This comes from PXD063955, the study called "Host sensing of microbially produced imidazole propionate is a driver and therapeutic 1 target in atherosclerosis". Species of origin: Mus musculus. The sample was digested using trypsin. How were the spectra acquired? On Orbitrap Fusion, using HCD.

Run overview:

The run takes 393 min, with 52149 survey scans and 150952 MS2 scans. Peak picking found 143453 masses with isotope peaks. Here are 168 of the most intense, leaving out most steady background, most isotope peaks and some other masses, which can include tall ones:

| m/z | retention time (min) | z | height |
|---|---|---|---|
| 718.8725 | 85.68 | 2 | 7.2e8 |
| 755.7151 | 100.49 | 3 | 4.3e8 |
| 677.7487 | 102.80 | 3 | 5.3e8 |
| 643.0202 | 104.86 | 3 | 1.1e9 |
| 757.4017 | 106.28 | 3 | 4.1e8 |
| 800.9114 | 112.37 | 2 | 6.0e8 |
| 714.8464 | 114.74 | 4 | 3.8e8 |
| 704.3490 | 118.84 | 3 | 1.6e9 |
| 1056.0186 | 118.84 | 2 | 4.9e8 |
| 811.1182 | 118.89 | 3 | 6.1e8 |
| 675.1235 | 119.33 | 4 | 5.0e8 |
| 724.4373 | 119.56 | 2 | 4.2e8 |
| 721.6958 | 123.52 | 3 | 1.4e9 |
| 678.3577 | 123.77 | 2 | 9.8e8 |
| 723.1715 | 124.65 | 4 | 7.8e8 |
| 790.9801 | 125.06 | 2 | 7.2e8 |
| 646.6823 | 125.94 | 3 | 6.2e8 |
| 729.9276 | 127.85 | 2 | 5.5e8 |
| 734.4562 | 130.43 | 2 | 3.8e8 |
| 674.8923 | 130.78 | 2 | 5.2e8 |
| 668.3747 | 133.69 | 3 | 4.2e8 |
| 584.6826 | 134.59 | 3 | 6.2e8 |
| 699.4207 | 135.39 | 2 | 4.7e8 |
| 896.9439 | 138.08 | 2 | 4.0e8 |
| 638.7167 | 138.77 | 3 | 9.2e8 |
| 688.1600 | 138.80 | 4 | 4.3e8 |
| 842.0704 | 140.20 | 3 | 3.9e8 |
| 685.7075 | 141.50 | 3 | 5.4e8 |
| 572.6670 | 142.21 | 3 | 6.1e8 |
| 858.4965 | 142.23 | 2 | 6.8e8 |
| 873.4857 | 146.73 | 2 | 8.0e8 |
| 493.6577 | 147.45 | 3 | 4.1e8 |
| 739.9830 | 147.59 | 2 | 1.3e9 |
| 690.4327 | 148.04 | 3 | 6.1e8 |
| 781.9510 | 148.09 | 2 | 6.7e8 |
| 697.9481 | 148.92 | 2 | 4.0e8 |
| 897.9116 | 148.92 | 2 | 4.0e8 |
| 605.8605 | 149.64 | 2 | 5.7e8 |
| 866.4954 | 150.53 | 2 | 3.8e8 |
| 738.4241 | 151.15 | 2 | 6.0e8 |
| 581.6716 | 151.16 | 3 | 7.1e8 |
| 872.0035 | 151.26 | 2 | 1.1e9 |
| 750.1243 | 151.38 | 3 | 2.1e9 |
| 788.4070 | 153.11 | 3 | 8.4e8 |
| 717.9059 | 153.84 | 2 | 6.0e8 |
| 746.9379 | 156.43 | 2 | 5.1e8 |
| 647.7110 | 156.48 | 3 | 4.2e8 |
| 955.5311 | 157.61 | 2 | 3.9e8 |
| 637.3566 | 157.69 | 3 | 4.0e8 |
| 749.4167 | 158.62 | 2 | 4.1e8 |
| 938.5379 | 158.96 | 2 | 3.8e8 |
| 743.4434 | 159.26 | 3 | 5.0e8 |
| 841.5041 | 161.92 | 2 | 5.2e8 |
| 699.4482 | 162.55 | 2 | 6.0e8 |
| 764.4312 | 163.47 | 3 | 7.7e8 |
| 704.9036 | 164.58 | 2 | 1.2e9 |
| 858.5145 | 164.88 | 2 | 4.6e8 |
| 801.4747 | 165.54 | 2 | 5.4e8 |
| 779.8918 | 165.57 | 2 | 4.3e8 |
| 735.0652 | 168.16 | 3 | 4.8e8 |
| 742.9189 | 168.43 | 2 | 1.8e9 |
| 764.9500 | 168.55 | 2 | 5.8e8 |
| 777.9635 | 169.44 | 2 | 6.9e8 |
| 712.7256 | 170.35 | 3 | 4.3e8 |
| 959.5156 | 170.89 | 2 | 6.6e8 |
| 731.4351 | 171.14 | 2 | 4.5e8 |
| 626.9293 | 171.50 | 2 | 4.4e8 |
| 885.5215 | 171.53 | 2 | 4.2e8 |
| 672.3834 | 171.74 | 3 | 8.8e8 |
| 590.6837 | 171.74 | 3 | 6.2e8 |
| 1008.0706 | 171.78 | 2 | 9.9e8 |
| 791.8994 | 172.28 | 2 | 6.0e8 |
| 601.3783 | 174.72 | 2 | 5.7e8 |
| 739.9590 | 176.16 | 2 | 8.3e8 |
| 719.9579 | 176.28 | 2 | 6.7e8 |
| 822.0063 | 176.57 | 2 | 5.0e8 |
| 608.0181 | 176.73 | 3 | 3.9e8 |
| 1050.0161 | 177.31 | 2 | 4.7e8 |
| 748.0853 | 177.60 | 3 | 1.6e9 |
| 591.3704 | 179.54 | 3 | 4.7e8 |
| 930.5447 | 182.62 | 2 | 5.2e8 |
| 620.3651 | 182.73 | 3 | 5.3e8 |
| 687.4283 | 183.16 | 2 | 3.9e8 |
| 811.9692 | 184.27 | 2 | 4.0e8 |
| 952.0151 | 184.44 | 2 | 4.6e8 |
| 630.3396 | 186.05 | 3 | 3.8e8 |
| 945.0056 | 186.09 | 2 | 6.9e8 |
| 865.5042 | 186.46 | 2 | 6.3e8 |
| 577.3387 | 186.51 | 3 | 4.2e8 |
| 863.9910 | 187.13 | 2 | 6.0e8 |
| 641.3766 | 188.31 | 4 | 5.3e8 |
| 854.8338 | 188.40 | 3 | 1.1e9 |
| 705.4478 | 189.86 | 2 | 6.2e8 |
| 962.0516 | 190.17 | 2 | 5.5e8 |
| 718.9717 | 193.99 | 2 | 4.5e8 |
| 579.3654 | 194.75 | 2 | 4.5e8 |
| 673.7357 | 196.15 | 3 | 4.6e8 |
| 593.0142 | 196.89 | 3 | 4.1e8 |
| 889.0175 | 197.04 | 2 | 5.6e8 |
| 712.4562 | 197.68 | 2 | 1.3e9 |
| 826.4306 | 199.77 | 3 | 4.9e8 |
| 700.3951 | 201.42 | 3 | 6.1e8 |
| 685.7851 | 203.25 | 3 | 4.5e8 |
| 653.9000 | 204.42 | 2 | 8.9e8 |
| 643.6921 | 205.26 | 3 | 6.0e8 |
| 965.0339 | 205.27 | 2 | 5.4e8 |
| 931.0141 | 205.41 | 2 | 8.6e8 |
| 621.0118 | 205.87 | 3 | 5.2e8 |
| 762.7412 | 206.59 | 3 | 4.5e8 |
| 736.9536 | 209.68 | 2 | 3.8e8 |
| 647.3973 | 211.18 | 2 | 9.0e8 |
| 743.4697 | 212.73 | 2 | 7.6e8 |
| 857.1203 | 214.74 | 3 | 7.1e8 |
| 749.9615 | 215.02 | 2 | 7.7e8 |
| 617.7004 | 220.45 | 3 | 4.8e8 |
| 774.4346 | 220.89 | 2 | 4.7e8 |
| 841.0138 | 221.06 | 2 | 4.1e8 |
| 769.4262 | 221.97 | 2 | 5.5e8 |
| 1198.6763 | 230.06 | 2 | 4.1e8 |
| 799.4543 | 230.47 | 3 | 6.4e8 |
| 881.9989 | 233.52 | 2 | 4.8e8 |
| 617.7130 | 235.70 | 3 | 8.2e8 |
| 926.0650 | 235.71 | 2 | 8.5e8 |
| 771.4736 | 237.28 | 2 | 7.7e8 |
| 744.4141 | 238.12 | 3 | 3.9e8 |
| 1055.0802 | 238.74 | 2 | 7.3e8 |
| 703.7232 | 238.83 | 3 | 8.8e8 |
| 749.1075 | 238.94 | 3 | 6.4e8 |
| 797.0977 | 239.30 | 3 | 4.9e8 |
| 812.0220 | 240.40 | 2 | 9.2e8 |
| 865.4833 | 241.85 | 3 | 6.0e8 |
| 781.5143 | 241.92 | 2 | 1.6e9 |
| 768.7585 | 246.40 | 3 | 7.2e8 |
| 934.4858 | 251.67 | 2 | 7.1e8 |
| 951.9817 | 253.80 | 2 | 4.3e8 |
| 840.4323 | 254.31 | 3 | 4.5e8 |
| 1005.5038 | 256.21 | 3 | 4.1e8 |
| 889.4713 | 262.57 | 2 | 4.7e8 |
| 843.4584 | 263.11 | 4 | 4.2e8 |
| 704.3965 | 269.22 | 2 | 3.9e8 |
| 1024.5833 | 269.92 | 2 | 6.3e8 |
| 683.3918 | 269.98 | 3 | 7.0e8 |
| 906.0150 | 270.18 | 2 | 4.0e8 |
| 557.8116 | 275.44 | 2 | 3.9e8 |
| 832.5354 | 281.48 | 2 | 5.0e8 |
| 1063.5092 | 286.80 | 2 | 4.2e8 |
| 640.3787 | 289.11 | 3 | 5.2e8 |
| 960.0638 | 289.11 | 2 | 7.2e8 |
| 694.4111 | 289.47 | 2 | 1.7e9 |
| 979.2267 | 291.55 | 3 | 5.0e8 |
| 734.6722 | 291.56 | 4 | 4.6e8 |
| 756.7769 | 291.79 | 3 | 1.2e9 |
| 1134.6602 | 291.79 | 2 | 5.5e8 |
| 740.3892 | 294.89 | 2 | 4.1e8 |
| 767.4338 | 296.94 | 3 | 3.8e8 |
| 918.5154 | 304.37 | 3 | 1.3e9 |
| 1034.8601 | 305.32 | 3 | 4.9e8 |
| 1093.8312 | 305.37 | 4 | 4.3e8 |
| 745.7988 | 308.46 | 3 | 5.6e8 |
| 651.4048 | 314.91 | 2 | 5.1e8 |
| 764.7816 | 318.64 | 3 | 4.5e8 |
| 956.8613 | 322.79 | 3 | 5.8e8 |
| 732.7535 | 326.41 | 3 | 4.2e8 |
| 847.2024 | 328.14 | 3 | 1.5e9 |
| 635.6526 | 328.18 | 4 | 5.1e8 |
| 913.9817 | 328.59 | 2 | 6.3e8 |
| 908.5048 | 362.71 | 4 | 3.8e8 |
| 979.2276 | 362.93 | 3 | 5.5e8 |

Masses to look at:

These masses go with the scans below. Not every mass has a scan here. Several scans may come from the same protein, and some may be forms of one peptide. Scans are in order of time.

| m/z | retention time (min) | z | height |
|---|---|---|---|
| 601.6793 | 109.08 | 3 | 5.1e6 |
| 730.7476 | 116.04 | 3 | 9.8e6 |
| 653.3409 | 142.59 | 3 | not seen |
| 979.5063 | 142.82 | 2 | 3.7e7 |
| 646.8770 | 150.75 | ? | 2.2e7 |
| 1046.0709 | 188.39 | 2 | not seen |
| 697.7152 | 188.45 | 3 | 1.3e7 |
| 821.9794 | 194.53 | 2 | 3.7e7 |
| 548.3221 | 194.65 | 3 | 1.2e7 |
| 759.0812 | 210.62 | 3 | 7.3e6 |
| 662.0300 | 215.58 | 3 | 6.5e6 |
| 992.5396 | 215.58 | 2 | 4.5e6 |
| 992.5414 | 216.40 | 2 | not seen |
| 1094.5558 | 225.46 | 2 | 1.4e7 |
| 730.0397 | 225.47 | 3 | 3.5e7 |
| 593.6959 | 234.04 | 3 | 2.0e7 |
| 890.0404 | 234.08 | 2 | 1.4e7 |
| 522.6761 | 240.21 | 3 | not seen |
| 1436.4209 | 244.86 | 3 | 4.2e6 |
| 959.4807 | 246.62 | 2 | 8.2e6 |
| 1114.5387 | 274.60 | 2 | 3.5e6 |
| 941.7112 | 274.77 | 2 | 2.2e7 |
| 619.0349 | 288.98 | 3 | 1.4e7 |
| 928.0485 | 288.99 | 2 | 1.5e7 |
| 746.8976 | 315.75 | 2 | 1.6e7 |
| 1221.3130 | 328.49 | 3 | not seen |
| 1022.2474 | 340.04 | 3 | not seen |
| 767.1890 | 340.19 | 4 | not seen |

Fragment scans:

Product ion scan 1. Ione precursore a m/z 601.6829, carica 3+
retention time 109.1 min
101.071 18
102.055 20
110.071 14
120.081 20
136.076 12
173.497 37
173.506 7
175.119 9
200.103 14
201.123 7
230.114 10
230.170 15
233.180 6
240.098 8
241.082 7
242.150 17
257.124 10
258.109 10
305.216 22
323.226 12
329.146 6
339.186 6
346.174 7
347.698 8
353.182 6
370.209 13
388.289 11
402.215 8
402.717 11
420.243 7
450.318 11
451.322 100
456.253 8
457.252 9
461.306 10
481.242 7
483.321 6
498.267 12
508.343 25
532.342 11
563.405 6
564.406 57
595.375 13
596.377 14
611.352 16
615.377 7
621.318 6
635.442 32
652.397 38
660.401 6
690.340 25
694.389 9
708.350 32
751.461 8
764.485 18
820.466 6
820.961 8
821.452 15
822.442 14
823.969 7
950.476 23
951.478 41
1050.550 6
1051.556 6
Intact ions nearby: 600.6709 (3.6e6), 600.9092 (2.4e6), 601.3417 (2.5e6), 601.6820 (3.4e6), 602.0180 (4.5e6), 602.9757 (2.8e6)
Likeliest peptide: LQQQLTQAQEALK[TMTpro]
Chance of being right: 0.99
From: Transducin beta-like protein 2 (Tbl2, Q9R099)
Explained peaks: 451.32 [y1], 564.41 [y2], 635.44 [y3], 305.22 [intact tag], 102.06 [imm. E], 101.07 [imm. Q], 764.49 [y4], 242.15 [b2], 611.35 [b5], 822.44 [b7-H2O], 370.21 [b3], 498.27 [b4], 694.39 [b6-H2O], 481.24 [b4-NH3], 353.18 [b3-NH3], 329.15 [int(AQE)]

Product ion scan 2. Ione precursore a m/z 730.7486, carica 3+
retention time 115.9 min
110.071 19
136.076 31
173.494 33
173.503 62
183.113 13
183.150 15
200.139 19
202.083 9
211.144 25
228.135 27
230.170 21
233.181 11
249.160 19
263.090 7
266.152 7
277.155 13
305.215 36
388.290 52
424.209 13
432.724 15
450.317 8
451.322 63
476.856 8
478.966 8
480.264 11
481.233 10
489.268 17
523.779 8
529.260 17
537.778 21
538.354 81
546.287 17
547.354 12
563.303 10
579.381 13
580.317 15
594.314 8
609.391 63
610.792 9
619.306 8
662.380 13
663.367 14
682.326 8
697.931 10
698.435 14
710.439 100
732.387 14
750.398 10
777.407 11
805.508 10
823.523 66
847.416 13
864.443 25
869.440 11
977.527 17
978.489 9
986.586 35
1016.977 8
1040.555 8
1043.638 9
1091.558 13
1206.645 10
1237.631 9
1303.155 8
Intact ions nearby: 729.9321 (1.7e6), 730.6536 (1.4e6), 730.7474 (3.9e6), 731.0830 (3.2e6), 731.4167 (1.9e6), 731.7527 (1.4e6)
Likeliest peptide: INSDDK[TMTpro]NLYLTASK[TMTpro]
Chance of being right: 0.99
From: Ras-related protein Rab-34 (Rab34, Q64008)
Explained peaks: 710.44 [y4], 538.35 [y2], 823.52 [y5], 451.32 [y1], 609.39 [y3], 305.22 [intact tag], 986.59 [y6], 136.08 [imm. Y], 228.14 [b2], 537.78 [b7-NH3(2+)], 249.16 [int(LY-CO)], 200.14 [a2], 489.27 [b6(2+)], 977.53 [b6], 546.29 [b7(2+)], 663.37 [int(DDK[TMTpro])], 732.39 [b10-NH3(2+)], 277.16 [int(LY)], 662.38 [int(DK[TMTpro]N)], 547.35 [int(K[TMTpro]N)], 480.26 [b6-H2O(2+)], 777.41 [int(DDK[TMTpro]N)], 805.51 [y5-H2O], 750.40 [int(SDDK[TMTpro])], 202.08 [int(NS)], 594.31 [b8-NH3(2+)]

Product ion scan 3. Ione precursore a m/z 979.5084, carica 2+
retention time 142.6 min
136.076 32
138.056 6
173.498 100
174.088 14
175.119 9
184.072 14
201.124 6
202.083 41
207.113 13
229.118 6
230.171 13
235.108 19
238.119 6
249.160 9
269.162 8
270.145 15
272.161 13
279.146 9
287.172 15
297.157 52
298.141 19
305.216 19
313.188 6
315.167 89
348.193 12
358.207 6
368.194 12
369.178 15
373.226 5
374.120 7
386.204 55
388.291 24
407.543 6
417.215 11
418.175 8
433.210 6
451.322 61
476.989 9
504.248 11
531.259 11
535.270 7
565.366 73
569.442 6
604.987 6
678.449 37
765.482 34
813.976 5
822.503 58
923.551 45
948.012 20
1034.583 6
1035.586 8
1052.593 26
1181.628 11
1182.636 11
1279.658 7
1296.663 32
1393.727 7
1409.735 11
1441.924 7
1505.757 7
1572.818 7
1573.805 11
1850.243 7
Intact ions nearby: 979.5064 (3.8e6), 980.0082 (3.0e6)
Likeliest peptide: NSIAYLDEETGSLNK[TMTpro]
Chance of being right: 0.99
From: Collagen alpha-2(I) chain (Col1a2, Q01149)
Explained peaks: 315.17 [b3], 565.37 [y2], 451.32 [y1], 822.50 [y5], 386.20 [b4], 297.16 [b3-H2O], 923.55 [y6], 202.08 [b2], 678.45 [y3], 765.48 [y4], 136.08 [imm. Y], 1296.66 [y9], 1052.59 [y7], 298.14 [b3-NH3], 305.22 [intact tag], 235.11 [int(AY)], 369.18 [b4-NH3], 287.17 [a3], 184.07 [b2-H2O], 174.09 [a2], 207.11 [int(AY-CO)], 272.16 [int(SIA)], 348.19 [int(IAY)], 368.19 [b4-H2O], 531.26 [b5-H2O], 1182.64 [y8 13C], 1181.63 [y8], 1035.59 [y7-H2O 13C], 374.12 [int(DEE)], 1572.82 [y11], 1034.58 [y7-H2O], 201.12 [int(SI)], 358.21 [a4], 229.12 [int(LD)]

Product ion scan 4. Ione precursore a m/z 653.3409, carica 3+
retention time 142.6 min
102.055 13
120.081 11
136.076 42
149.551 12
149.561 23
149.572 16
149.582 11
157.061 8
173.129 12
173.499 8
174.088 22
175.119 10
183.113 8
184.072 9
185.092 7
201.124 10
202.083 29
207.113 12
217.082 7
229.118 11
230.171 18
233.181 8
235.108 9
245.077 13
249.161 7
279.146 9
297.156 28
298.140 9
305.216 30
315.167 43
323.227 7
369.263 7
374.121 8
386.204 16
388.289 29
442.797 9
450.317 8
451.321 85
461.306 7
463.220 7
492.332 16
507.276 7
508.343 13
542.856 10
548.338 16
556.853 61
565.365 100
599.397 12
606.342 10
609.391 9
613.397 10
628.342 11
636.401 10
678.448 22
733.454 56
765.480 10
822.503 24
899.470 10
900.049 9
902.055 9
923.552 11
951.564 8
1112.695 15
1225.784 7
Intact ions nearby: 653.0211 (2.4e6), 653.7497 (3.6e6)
The same neutral mass as scan 3, in a different charge state and at about the same time. Shared peaks include that scan's b3, b4, y1, y2, y3, y4, y5 and y6.
Likeliest peptide: NSIAYLDEETGSLNK[TMTpro]
Chance of being right: 0.99
From: Collagen alpha-2(I) chain (Col1a2, Q01149)
Explained peaks: 565.37 [y2], 451.32 [y1], 315.17 [b3], 136.08 [imm. Y], 305.22 [intact tag], 202.08 [b2], 297.16 [b3-H2O], 822.50 [y5], 174.09 [a2], 678.45 [y3], 548.34 [y2-NH3], 386.20 [b4], 245.08 [int(DE)], 102.06 [imm. E], 207.11 [int(AY-CO)], 173.13 [int(SI-CO)], 923.55 [y6], 229.12 [int(LD)], 765.48 [y4], 201.12 [int(SI)], 235.11 [int(AY)], 184.07 [b2-H2O], 298.14 [b3-NH3], 183.11 [int(SI-H2O)], 374.12 [int(DEE)], 463.22 [int(AYLD)], 217.08 [int(DE-CO)]

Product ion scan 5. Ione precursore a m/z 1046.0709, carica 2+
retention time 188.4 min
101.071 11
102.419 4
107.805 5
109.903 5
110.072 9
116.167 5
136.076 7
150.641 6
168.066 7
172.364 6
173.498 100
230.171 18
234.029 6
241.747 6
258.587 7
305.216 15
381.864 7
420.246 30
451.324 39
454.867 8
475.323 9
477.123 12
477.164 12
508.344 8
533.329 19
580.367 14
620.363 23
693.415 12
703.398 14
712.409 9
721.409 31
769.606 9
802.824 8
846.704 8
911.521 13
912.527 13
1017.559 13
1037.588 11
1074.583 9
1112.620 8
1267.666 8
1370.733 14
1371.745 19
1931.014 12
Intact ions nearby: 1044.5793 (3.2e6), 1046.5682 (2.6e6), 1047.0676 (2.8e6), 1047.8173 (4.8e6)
Likeliest peptide: [TMTpro]-DLSTPAQYSLMEK[TMTpro]
Chance of being right: 0.99
From: Ras-related protein Rab-34 (Rab34, Q64008)
Explained peaks: 451.32 [y1], 721.41 [b4], 420.25 [b1], 620.36 [b3], 533.33 [b2], 1371.75 [y9 13C], 305.22 [intact tag], 1370.73 [y9], 580.37 [y2], 703.40 [b4-H2O], 912.53 [y5 13C], 911.52 [y5], 1017.56 [b7], 693.42 [a4], 101.07 [imm. Q], 1074.58 [y6], 1267.67 [b9], 136.08 [imm. Y]

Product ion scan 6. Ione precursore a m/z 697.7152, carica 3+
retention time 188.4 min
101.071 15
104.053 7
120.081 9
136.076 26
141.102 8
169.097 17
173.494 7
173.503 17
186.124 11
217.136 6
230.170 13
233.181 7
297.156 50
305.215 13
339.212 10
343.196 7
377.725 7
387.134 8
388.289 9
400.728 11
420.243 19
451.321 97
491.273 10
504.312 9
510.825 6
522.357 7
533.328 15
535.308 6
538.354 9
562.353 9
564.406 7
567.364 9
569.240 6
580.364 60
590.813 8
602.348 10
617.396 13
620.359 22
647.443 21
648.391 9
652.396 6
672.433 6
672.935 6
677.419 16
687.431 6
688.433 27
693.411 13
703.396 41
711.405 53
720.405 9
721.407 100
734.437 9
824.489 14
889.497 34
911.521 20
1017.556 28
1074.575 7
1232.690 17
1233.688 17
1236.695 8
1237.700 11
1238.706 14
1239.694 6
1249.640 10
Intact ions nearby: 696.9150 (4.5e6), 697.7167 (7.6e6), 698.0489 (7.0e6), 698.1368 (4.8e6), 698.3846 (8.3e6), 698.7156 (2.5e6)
The same neutral mass as scan 5, at another charge and at about the same time. Recurring here: scan 5's b2, b3, b4, b7, y1, y2, y5 and y6.
Likeliest peptide: [TMTpro]-DLSTPAQYSLMEK[TMTpro]
Chance of being right: 0.99
From: Ras-related protein Rab-34 (Rab34, Q64008)
Explained peaks: 721.41 [b4], 451.32 [y1], 580.36 [y2], 711.41 [y3], 297.16 [int(PAQ)], 703.40 [b4-H2O], 889.50 [b6], 1017.56 [b7], 136.08 [imm. Y], 620.36 [b3], 911.52 [y5], 420.24 [b1], 169.10 [int(PA)], 533.33 [b2], 101.07 [imm. Q], 824.49 [y4], 305.22 [intact tag], 693.41 [a4], 602.35 [b3-H2O], 1249.64 [b9-H2O], 562.35 [y2-H2O], 141.10 [int(PA-CO)], 1074.58 [y6], 104.05 [imm. M]

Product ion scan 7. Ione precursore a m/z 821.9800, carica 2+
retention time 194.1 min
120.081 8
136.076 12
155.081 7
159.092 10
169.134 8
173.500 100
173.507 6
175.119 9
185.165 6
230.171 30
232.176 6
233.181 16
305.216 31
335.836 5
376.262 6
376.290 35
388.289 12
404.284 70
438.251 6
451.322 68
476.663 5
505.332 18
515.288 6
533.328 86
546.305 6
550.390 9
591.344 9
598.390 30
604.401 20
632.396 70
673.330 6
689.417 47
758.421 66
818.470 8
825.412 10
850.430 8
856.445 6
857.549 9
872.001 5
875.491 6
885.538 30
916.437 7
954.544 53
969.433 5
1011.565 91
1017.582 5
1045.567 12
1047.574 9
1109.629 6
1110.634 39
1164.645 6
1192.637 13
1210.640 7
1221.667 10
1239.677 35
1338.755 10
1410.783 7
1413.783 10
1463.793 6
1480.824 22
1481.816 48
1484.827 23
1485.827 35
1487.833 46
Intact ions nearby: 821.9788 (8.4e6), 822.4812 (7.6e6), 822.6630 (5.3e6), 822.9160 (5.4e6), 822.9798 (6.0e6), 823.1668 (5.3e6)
Likeliest peptide: [TMTpro]-VEVGPVC[Carbamidomethyl]FK[TMTpro]
Chance of being right: 0.99
From: Collagen alpha-2(I) chain (Col1a2, Q01149)
Explained peaks: 1011.57 [y6], 533.33 [b2], 632.40 [b3], 404.28 [b1], 451.32 [y1], 758.42 [y3], 954.54 [y5], 689.42 [b4], 1110.63 [y7], 1239.68 [y8], 376.29 [a1], 305.22 [intact tag], 885.54 [b6], 598.39 [y2], 604.40 [a3], 505.33 [a2], 1192.64 [b8], 1045.57 [b7], 1221.67 [y8-H2O], 857.55 [a6], 120.08 [imm. F], 155.08 [int(GP)], 1164.65 [a8], 1017.58 [a7]

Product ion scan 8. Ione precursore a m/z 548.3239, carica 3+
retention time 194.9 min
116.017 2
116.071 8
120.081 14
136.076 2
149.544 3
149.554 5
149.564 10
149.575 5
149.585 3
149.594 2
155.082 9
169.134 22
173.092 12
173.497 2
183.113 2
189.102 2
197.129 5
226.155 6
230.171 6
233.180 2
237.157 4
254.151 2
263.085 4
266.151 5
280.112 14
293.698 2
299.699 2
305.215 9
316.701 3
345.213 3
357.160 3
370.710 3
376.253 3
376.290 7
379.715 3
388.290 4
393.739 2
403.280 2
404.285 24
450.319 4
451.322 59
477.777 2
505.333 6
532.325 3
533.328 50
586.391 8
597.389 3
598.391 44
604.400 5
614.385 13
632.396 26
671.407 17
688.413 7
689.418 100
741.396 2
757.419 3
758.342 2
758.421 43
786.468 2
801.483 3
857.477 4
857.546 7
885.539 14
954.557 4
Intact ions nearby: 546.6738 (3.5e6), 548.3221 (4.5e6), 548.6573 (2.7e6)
The same neutral mass as scan 7, at another charge. The peaks in common include scan 7's b1, b2, b3, b4, b6, y1, y2 and y3.
Likeliest peptide: [TMTpro]-VEVGPVC[Carbamidomethyl]FK[TMTpro]
Chance of being right: 0.99
From: Collagen alpha-2(I) chain (Col1a2, Q01149)
Explained peaks: 689.42 [b4], 451.32 [y1], 533.33 [b2], 598.39 [y2], 758.42 [y3], 632.40 [b3], 404.29 [b1], 169.13 [int(PV-CO)], 671.41 [b4-H2O], 120.08 [imm. F], 885.54 [b6], 614.39 [b3-H2O], 305.22 [intact tag], 155.08 [int(GP)], 857.55 [a6], 376.29 [a1], 505.33 [a2], 604.40 [a3], 197.13 [int(PV)], 379.72 [y3(2+)], 357.16 [int(PVC[Carbamidomethyl])], 741.40 [y3-NH3], 299.70 [y2(2+)], 786.47 [b5], 254.15 [int(VGP)], 477.78 [y5(2+)]

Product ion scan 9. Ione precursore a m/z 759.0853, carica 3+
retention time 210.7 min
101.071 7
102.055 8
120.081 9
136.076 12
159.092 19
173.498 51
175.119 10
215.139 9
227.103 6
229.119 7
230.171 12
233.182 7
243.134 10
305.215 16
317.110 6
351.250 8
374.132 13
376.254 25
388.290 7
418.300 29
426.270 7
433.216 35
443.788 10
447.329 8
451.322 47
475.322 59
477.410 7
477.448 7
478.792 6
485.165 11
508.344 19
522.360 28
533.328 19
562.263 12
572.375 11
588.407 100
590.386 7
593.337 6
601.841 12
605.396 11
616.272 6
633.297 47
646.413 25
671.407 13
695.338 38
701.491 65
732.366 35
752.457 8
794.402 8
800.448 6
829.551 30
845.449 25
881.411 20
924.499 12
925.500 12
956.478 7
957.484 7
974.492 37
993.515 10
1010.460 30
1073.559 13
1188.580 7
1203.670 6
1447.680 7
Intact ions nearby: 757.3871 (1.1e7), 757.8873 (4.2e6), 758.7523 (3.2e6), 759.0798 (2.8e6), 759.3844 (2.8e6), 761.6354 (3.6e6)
Likeliest peptide: [TMTpro]-AVLLQGSNDVELVAEGNSR
Chance of being right: 0.90
From: Collagen alpha-2(I) chain (Col1a2, Q01149)
Explained peaks: 588.41 [b3], 701.49 [b4], 475.32 [b2], 633.30 [y6], 695.34 [y13(2+)], 974.49 [y9], 433.22 [y4], 732.37 [y7], 829.55 [b5], 845.45 [y8], 376.25 [b1], 305.22 [intact tag], 374.13 [int(GSND)], 1073.56 [y10], 562.26 [y5], 243.13 [int(EL)], 175.12 [y1], 215.14 [int(EL-CO)], 102.06 [imm. E], 447.33 [a2], 229.12 [int(VE)], 101.07 [imm. Q], 1188.58 [y11], 957.48 [y9-H2O 13C], 956.48 [y9-H2O], 616.27 [y6-NH3], 317.11 [int(SND)]

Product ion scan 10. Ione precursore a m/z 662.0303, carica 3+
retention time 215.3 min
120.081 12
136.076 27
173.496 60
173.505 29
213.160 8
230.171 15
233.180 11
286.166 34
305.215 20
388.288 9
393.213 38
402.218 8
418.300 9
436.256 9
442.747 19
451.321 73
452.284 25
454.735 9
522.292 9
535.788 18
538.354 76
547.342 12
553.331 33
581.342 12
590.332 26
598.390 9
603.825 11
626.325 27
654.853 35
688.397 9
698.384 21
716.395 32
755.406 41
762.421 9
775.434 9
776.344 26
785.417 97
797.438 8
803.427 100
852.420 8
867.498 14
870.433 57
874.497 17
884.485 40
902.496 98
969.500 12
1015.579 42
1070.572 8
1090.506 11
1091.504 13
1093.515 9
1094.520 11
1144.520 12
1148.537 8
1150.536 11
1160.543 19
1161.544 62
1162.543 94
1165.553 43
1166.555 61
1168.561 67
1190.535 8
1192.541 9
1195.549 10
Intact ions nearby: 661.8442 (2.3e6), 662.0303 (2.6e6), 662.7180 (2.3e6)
Likeliest peptide: [TMTpro]-FTYSVLVDGC[Carbamidomethyl]SK[TMTpro]
Chance of being right: 0.99
From: Collagen alpha-2(I) chain (Col1a2, Q01149)
Explained peaks: 803.43 [b4], 902.50 [b5], 785.42 [b4-H2O], 538.35 [y2], 451.32 [y1], 870.43 [y5], 1015.58 [b6], 755.41 [y4], 884.49 [b5-H2O], 553.33 [b2], 716.40 [b3], 136.08 [imm. Y], 452.28 [b1], 698.38 [y3], 305.22 [intact tag], 874.50 [a5], 969.50 [y6], 120.08 [imm. F], 775.43 [a4], 688.40 [a3], 213.16 [int(VL)], 852.42 [y5-H2O]

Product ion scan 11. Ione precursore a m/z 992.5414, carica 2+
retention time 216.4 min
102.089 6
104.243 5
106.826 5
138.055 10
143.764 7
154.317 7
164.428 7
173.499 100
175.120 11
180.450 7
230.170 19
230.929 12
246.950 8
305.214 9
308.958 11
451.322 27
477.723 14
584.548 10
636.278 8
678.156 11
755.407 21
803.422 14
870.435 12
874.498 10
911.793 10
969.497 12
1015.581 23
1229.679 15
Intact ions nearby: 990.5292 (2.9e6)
Same neutral mass as scan 10, in a different charge state. Recurring here: scan 10's b4, b6, y1, y4, y5 and y6.
Likeliest peptide: [TMTpro]-FTYSVLVDGC[Carbamidomethyl]SK[TMTpro]
Chance of being right: 0.90
From: Collagen alpha-2(I) chain (Col1a2, Q01149)
Explained peaks: 451.32 [y1], 1015.58 [b6], 755.41 [y4], 1229.68 [b8], 803.42 [b4], 870.44 [y5], 969.50 [y6], 305.21 [intact tag]

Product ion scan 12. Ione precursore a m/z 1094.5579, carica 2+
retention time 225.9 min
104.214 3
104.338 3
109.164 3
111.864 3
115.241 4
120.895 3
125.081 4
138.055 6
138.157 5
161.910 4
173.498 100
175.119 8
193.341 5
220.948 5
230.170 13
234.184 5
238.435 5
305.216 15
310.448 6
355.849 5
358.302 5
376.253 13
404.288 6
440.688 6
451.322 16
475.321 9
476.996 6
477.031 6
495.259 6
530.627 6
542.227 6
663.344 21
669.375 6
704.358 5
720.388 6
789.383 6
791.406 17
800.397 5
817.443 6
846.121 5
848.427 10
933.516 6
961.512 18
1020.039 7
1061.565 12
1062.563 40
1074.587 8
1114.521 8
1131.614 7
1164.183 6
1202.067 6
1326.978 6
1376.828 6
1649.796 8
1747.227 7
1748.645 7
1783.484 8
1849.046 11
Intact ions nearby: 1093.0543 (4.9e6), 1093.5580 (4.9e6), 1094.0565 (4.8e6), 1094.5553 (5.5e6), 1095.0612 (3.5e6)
Likeliest peptide: [TMTpro]-GWDQGLLGMC[Carbamidomethyl]EGEK[TMTpro]
Chance of being right: 0.99
From: Peptidyl-prolyl cis-trans isomerase FKBP2 (Fkbp2, P45878)
Explained peaks: 663.34 [b3], 961.51 [b6], 791.41 [b4], 451.32 [y1], 305.22 [intact tag], 848.43 [b5], 1074.59 [b7], 1114.52 [y7], 1131.61 [b8], 933.52 [a6]

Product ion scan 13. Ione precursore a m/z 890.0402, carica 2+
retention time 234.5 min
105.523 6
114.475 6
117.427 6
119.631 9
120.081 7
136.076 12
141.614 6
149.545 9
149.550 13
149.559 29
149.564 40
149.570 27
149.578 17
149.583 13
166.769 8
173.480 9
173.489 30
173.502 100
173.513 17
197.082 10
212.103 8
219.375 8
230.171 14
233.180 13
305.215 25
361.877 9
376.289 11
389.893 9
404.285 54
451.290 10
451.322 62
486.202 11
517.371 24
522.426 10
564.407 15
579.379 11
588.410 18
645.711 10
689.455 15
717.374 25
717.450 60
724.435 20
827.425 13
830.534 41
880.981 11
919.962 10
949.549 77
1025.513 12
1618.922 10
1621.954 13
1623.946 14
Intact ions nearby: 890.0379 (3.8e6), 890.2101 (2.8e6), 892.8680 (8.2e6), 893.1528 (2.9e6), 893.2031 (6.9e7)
Likeliest peptide: [TMTpro]-VLAELPQC[Carbamidomethyl]LK[TMTpro]
Chance of being right: 0.99
From: Ras-related protein Rab-34 (Rab34, Q64008)
Explained peaks: 949.55 [y5], 451.32 [y1], 717.45 [b4], 404.29 [b1], 830.53 [b5], 305.22 [intact tag], 517.37 [b2], 724.44 [y3], 588.41 [b3], 564.41 [y2], 689.46 [a4], 376.29 [a1]

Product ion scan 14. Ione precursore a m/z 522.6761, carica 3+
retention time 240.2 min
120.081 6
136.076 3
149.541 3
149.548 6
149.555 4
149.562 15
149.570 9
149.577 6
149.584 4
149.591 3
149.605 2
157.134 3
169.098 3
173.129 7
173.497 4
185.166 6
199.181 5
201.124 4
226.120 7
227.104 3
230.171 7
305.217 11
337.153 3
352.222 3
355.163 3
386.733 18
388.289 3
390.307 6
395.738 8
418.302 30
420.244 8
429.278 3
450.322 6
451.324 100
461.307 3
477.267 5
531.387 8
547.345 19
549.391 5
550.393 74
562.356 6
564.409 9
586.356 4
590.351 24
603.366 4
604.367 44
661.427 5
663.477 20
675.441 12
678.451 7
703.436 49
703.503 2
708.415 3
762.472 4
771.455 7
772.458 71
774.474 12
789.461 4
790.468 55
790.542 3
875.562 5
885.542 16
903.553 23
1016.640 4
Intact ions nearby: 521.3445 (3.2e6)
Likeliest peptide: [TMTpro]-IEGVSLLVK[TMTpro]
Chance of being right: 0.99
From: Large ribosomal subunit protein uL30-like 1 (Rpl7l1, Q9D8M4)
Explained peaks: 451.32 [y1], 550.39 [y2], 772.46 [b5-H2O], 790.47 [b5], 703.44 [b4], 604.37 [b3], 418.30 [b1], 903.55 [b6], 663.48 [y3], 547.35 [b2], 885.54 [b6-H2O], 675.44 [a4], 305.22 [intact tag], 173.13 [int(SL-CO)], 390.31 [a1], 875.56 [a6], 201.12 [int(SL)], 1016.64 [b7], 762.47 [a5], 586.36 [b3-H2O]

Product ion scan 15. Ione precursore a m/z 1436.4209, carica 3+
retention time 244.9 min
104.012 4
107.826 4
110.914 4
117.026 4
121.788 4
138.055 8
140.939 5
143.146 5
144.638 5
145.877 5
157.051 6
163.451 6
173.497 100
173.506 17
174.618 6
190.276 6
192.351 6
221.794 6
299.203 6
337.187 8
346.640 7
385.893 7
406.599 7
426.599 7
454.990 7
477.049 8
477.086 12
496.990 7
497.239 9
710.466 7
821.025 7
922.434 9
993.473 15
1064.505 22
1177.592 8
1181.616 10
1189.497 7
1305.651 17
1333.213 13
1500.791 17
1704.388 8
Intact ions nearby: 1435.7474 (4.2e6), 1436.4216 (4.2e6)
Likeliest peptide: none found

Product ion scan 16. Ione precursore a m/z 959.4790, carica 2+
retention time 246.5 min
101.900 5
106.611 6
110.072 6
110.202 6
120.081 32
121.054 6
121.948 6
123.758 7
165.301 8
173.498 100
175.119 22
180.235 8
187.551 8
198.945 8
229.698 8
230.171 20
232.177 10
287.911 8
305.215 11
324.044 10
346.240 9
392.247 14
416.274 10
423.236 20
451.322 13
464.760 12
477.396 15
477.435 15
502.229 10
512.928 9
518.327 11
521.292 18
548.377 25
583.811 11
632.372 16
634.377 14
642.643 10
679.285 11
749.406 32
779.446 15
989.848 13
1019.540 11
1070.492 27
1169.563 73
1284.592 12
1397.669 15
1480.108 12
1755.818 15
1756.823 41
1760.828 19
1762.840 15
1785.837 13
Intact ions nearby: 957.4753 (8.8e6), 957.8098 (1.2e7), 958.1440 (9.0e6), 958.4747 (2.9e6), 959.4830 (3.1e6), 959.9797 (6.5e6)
Likeliest peptide: [TMTpro]-SELDVGNFAEEFTR
Chance of being right: 0.99
From: Ribosomal protein S6 kinase alpha-4 (Rps6ka4, Q9Z2B9)
Explained peaks: 1169.56 [y10], 749.41 [b4], 120.08 [imm. F], 1070.49 [y9], 175.12 [y1], 423.24 [y3], 521.29 [b2], 1397.67 [y12], 634.38 [b3], 392.25 [b1], 1284.59 [y11], 1019.54 [b7], 305.22 [intact tag]

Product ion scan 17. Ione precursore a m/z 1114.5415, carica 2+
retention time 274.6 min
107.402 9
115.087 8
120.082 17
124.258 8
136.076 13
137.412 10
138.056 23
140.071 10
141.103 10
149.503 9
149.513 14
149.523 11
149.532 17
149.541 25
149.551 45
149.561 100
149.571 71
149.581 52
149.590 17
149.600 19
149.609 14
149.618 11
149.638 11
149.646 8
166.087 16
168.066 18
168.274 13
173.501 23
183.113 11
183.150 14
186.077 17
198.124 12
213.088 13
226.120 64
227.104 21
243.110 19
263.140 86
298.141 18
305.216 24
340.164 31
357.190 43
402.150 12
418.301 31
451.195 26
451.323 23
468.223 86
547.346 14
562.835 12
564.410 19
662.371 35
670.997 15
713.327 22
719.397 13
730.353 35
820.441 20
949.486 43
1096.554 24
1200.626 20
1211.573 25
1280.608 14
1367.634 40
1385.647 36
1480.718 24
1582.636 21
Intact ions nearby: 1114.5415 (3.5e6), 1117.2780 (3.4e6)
Likeliest peptide: [TMTpro]-LEDGTEFDSSLPQNQPF
Chance of being right: 0.99
From: Peptidyl-prolyl cis-trans isomerase FKBP2 (Fkbp2, P45878)
Explained peaks: 263.14 [y2], 468.22 [int(PQNQ)], 949.49 [b6], 1367.63 [b10-H2O], 1385.65 [b10], 662.37 [b3], 730.35 [y6], 340.16 [int(PQN)], 418.30 [b1], 1211.57 [b8], 1480.72 [b11-H2O], 1096.55 [b7], 305.22 [intact tag], 713.33 [y6-NH3], 820.44 [b5], 120.08 [imm. F], 166.09 [y1], 547.35 [b2], 1280.61 [b9-H2O], 719.40 [b4]

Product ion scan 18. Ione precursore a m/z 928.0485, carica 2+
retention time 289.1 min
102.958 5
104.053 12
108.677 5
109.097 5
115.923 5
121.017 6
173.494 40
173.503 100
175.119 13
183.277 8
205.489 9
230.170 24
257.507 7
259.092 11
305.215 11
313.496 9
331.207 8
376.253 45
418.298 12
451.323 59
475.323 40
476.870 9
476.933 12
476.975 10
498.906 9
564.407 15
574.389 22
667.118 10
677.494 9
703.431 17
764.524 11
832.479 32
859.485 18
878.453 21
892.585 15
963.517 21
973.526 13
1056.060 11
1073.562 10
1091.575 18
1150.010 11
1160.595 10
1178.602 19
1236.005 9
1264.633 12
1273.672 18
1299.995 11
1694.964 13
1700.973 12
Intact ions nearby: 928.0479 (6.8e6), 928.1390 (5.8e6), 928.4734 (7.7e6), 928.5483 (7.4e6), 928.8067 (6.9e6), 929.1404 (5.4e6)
Likeliest peptide: [TMTpro]-AVVEEMQSLLK[TMTpro]
Chance of being right: 0.99
From: Transducin beta-like protein 2 (Tbl2, Q9R099)
Explained peaks: 451.32 [y1], 376.25 [b1], 475.32 [b2], 832.48 [b5], 574.39 [b3], 963.52 [b6], 1178.60 [b8], 1273.67 [b9-H2O], 1091.58 [b7], 703.43 [b4], 892.59 [y5], 564.41 [y2], 104.05 [imm. M], 305.22 [intact tag], 764.52 [y4], 259.09 [int(EE)], 1160.60 [b8-H2O], 1073.56 [b7-H2O], 677.49 [y3]

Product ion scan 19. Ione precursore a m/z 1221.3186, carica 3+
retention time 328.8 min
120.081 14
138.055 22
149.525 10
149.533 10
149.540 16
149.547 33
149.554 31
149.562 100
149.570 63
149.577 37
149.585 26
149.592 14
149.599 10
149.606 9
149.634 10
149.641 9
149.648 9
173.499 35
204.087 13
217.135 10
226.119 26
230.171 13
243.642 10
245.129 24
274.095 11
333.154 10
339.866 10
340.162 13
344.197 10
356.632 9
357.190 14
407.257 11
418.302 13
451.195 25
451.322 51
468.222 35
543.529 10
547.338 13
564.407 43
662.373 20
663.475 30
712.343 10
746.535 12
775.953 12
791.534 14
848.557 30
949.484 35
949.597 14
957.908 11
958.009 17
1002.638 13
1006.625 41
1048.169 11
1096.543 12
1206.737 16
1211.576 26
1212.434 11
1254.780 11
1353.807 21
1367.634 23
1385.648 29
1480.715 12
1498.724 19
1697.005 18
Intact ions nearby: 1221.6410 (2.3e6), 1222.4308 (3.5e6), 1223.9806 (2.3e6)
Compared with scan 17, this peptide measures about 1433.87 Da heavier. Shared peaks include scan 17's b1, b2, b3, b6, b7, b8 and b10. Moved by the same mass: scan 17's y2 to 1697.01 (y13 here).
Likeliest peptide: [TMTpro]-LEDGTEFDSSLPQNQPFVFSLGTGQVIK[TMTpro]
Chance of being right: 0.99
From: Peptidyl-prolyl cis-trans isomerase FKBP2 (Fkbp2, P45878)
Explained peaks: 451.32 [y1], 564.41 [y2], 1006.63 [y7], 949.48 [b6], 468.22 [int(PQNQ)], 848.56 [y5], 663.48 [y3], 1385.65 [b10], 1211.58 [b8], 1367.63 [b10-H2O], 1353.81 [y10], 662.37 [b3], 1498.72 [b11], 1697.01 [y13], 1206.74 [y9], 949.60 [y6], 791.53 [y4], 120.08 [imm. F], 547.34 [b2], 418.30 [b1], 340.16 [int(PQN)], 1480.72 [b11-H2O], 1096.54 [b7], 712.34 [int(PQNQPF)], 344.20 [int(PFV)]

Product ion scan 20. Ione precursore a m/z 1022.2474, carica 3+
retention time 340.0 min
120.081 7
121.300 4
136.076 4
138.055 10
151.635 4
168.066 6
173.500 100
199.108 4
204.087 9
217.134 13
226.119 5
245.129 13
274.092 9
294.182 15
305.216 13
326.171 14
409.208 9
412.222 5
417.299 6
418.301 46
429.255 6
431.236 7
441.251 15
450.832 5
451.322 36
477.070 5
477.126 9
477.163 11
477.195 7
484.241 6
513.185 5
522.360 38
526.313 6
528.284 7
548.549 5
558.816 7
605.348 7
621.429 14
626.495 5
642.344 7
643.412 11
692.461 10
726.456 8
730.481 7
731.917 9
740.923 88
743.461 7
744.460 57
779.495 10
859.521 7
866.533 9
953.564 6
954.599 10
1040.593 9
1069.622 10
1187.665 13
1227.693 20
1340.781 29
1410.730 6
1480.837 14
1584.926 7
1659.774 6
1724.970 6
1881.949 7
Likeliest peptide: [TMTpro]-LPQTPLDTGIPFPPVFSSSSAVAK[TMTpro]
Chance of being right: 0.99
From: Lysine-specific demethylase 3B (Kdm3b, Q6ZPY7)
Explained peaks: 740.92 [y12(2+)], 744.46 [b4], 418.30 [b1], 522.36 [y2], 451.32 [y1], 1340.78 [b10], 1227.69 [b9], 294.18 [int(PPV)], 441.25 [int(FPPV)], 621.43 [y3], 1480.84 [y12], 326.17 [int(PLD)], 1187.67 [y9], 305.22 [intact tag], 217.13 [int(PF-CO)], 245.13 [int(PF)], 643.41 [b3], 1069.62 [b7], 954.60 [b6], 779.50 [y5], 692.46 [y4], 866.53 [y6], 1040.59 [y8], 731.92 [y12-H2O(2+)], 726.46 [b4-H2O], 528.28 [int(PPVFS)], 120.08 [imm. F], 1724.97 [y14], 484.24 [int(PLDTG)], 953.56 [y7], 226.12 [int(PQ)], 199.11 [int(TP)]

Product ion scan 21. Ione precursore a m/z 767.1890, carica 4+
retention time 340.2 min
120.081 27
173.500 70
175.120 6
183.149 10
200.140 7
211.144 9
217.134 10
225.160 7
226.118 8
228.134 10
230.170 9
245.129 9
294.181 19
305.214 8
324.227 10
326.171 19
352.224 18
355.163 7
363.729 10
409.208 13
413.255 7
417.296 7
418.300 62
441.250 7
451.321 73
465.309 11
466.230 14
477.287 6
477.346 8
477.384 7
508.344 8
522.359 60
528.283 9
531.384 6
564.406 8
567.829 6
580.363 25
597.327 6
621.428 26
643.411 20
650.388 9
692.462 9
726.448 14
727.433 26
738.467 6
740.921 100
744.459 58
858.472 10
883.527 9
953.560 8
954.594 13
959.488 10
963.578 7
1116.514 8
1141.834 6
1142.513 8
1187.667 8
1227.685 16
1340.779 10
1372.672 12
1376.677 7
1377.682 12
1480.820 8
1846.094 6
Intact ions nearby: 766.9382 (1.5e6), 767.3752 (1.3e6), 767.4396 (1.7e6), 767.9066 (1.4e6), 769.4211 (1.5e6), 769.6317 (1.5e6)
Likeliest peptide: [TMTpro]-LPQTPLDTGIPFPPVFSSSSAVAK[TMTpro] picked at isotope +1
Chance of being right: 0.99
From: Lysine-specific demethylase 3B (Kdm3b, Q6ZPY7)
Explained peaks: 740.92 [y12(2+)], 451.32 [y1], 418.30 [b1], 522.36 [y2], 744.46 [b4], 120.08 [imm. F], 727.43 [b4-NH3], 621.43 [y3], 643.41 [b3], 294.18 [int(PPV)], 326.17 [int(PLD)], 1227.69 [b9], 726.45 [b4-H2O], 954.59 [b6], 183.15 [int(PL-CO)], 217.13 [int(PF-CO)], 1340.78 [b10], 245.13 [int(PF)], 528.28 [int(PPVFS)], 692.46 [y4], 211.14 [int(PL)], 305.21 [intact tag], 226.12 [int(PQ)], 1187.67 [y9], 953.56 [y7], 441.25 [int(FPPV)], 597.33 [int(PLDTGI)], 477.29 [y7(2+)]

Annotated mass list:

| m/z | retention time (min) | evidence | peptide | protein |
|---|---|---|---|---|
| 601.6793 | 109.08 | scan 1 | LQQQLTQAQEALK[TMTpro] | Tbl2 |
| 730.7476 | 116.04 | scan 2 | INSDDK[TMTpro]NLYLTASK[TMTpro] | Rab34 |
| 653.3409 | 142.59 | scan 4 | NSIAYLDEETGSLNK[TMTpro] | Col1a2 |
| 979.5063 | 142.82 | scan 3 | NSIAYLDEETGSLNK[TMTpro] | Col1a2 |
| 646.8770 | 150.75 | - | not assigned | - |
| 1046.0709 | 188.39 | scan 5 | [TMTpro]-DLSTPAQYSLMEK[TMTpro] | Rab34 |
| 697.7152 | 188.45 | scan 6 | [TMTpro]-DLSTPAQYSLMEK[TMTpro] | Rab34 |
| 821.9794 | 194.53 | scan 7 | [TMTpro]-VEVGPVC[Carbamidomethyl]FK[TMTpro] | Col1a2 |
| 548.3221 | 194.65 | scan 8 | [TMTpro]-VEVGPVC[Carbamidomethyl]FK[TMTpro] | Col1a2 |
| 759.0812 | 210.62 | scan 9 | [TMTpro]-AVLLQGSNDVELVAEGNSR | Col1a2 |
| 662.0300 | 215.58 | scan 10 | [TMTpro]-FTYSVLVDGC[Carbamidomethyl]SK[TMTpro] | Col1a2 |
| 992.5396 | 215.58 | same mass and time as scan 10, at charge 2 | [TMTpro]-FTYSVLVDGC[Carbamidomethyl]SK[TMTpro] | Col1a2 |
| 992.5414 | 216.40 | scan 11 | [TMTpro]-FTYSVLVDGC[Carbamidomethyl]SK[TMTpro] | Col1a2 |
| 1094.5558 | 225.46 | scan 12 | [TMTpro]-GWDQGLLGMC[Carbamidomethyl]EGEK[TMTpro] | Fkbp2 |
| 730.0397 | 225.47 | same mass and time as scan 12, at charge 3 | [TMTpro]-GWDQGLLGMC[Carbamidomethyl]EGEK[TMTpro] | Fkbp2 |
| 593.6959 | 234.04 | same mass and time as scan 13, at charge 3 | [TMTpro]-VLAELPQC[Carbamidomethyl]LK[TMTpro] | Rab34 |
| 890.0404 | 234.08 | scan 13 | [TMTpro]-VLAELPQC[Carbamidomethyl]LK[TMTpro] | Rab34 |
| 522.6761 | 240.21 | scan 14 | [TMTpro]-IEGVSLLVK[TMTpro] | Rpl7l1 |
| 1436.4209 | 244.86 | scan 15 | not assigned | - |
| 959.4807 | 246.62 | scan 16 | [TMTpro]-SELDVGNFAEEFTR | Rps6ka4 |
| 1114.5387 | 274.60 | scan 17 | [TMTpro]-LEDGTEFDSSLPQNQPF | Fkbp2 |
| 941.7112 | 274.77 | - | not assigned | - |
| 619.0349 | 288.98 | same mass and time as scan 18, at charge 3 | [TMTpro]-AVVEEMQSLLK[TMTpro] | Tbl2 |
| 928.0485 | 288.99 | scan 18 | [TMTpro]-AVVEEMQSLLK[TMTpro] | Tbl2 |
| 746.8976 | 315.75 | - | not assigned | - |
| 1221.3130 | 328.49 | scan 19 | [TMTpro]-LEDGTEFDSSLPQNQPFVFSLGTGQVIK[TMTpro] | Fkbp2 |
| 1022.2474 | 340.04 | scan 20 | [TMTpro]-LPQTPLDTGIPFPPVFSSSSAVAK[TMTpro] | Kdm3b |
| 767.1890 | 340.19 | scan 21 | [TMTpro]-LPQTPLDTGIPFPPVFSSSSAVAK[TMTpro] picked at isotope +1 | Kdm3b |

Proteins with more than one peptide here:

- Scans 1 and 18: 2 peptides of Transducin beta-like protein 2 (Tbl2, Q9R099). These scans cover residues 402-412 and 423-435 of its 442 residues.
- Scans 2, 5, 6 and 13: 3 peptides of Ras-related protein Rab-34 (Rab34, Q64008). These scans cover residues 12-21, 169-181 and 239-252 of its 259 residues.
- Scans 3, 4, 7, 8, 9, 10 and 11: 4 peptides of Collagen alpha-2(I) chain (Col1a2, Q01149). These scans cover residues 1280-1325 and 1364-1372 of its 1372 residues.
- Scans 12, 17 and 19: 3 peptides of Peptidyl-prolyl cis-trans isomerase FKBP2 (Fkbp2, P45878). These scans cover residues 58-99 of its 140 residues.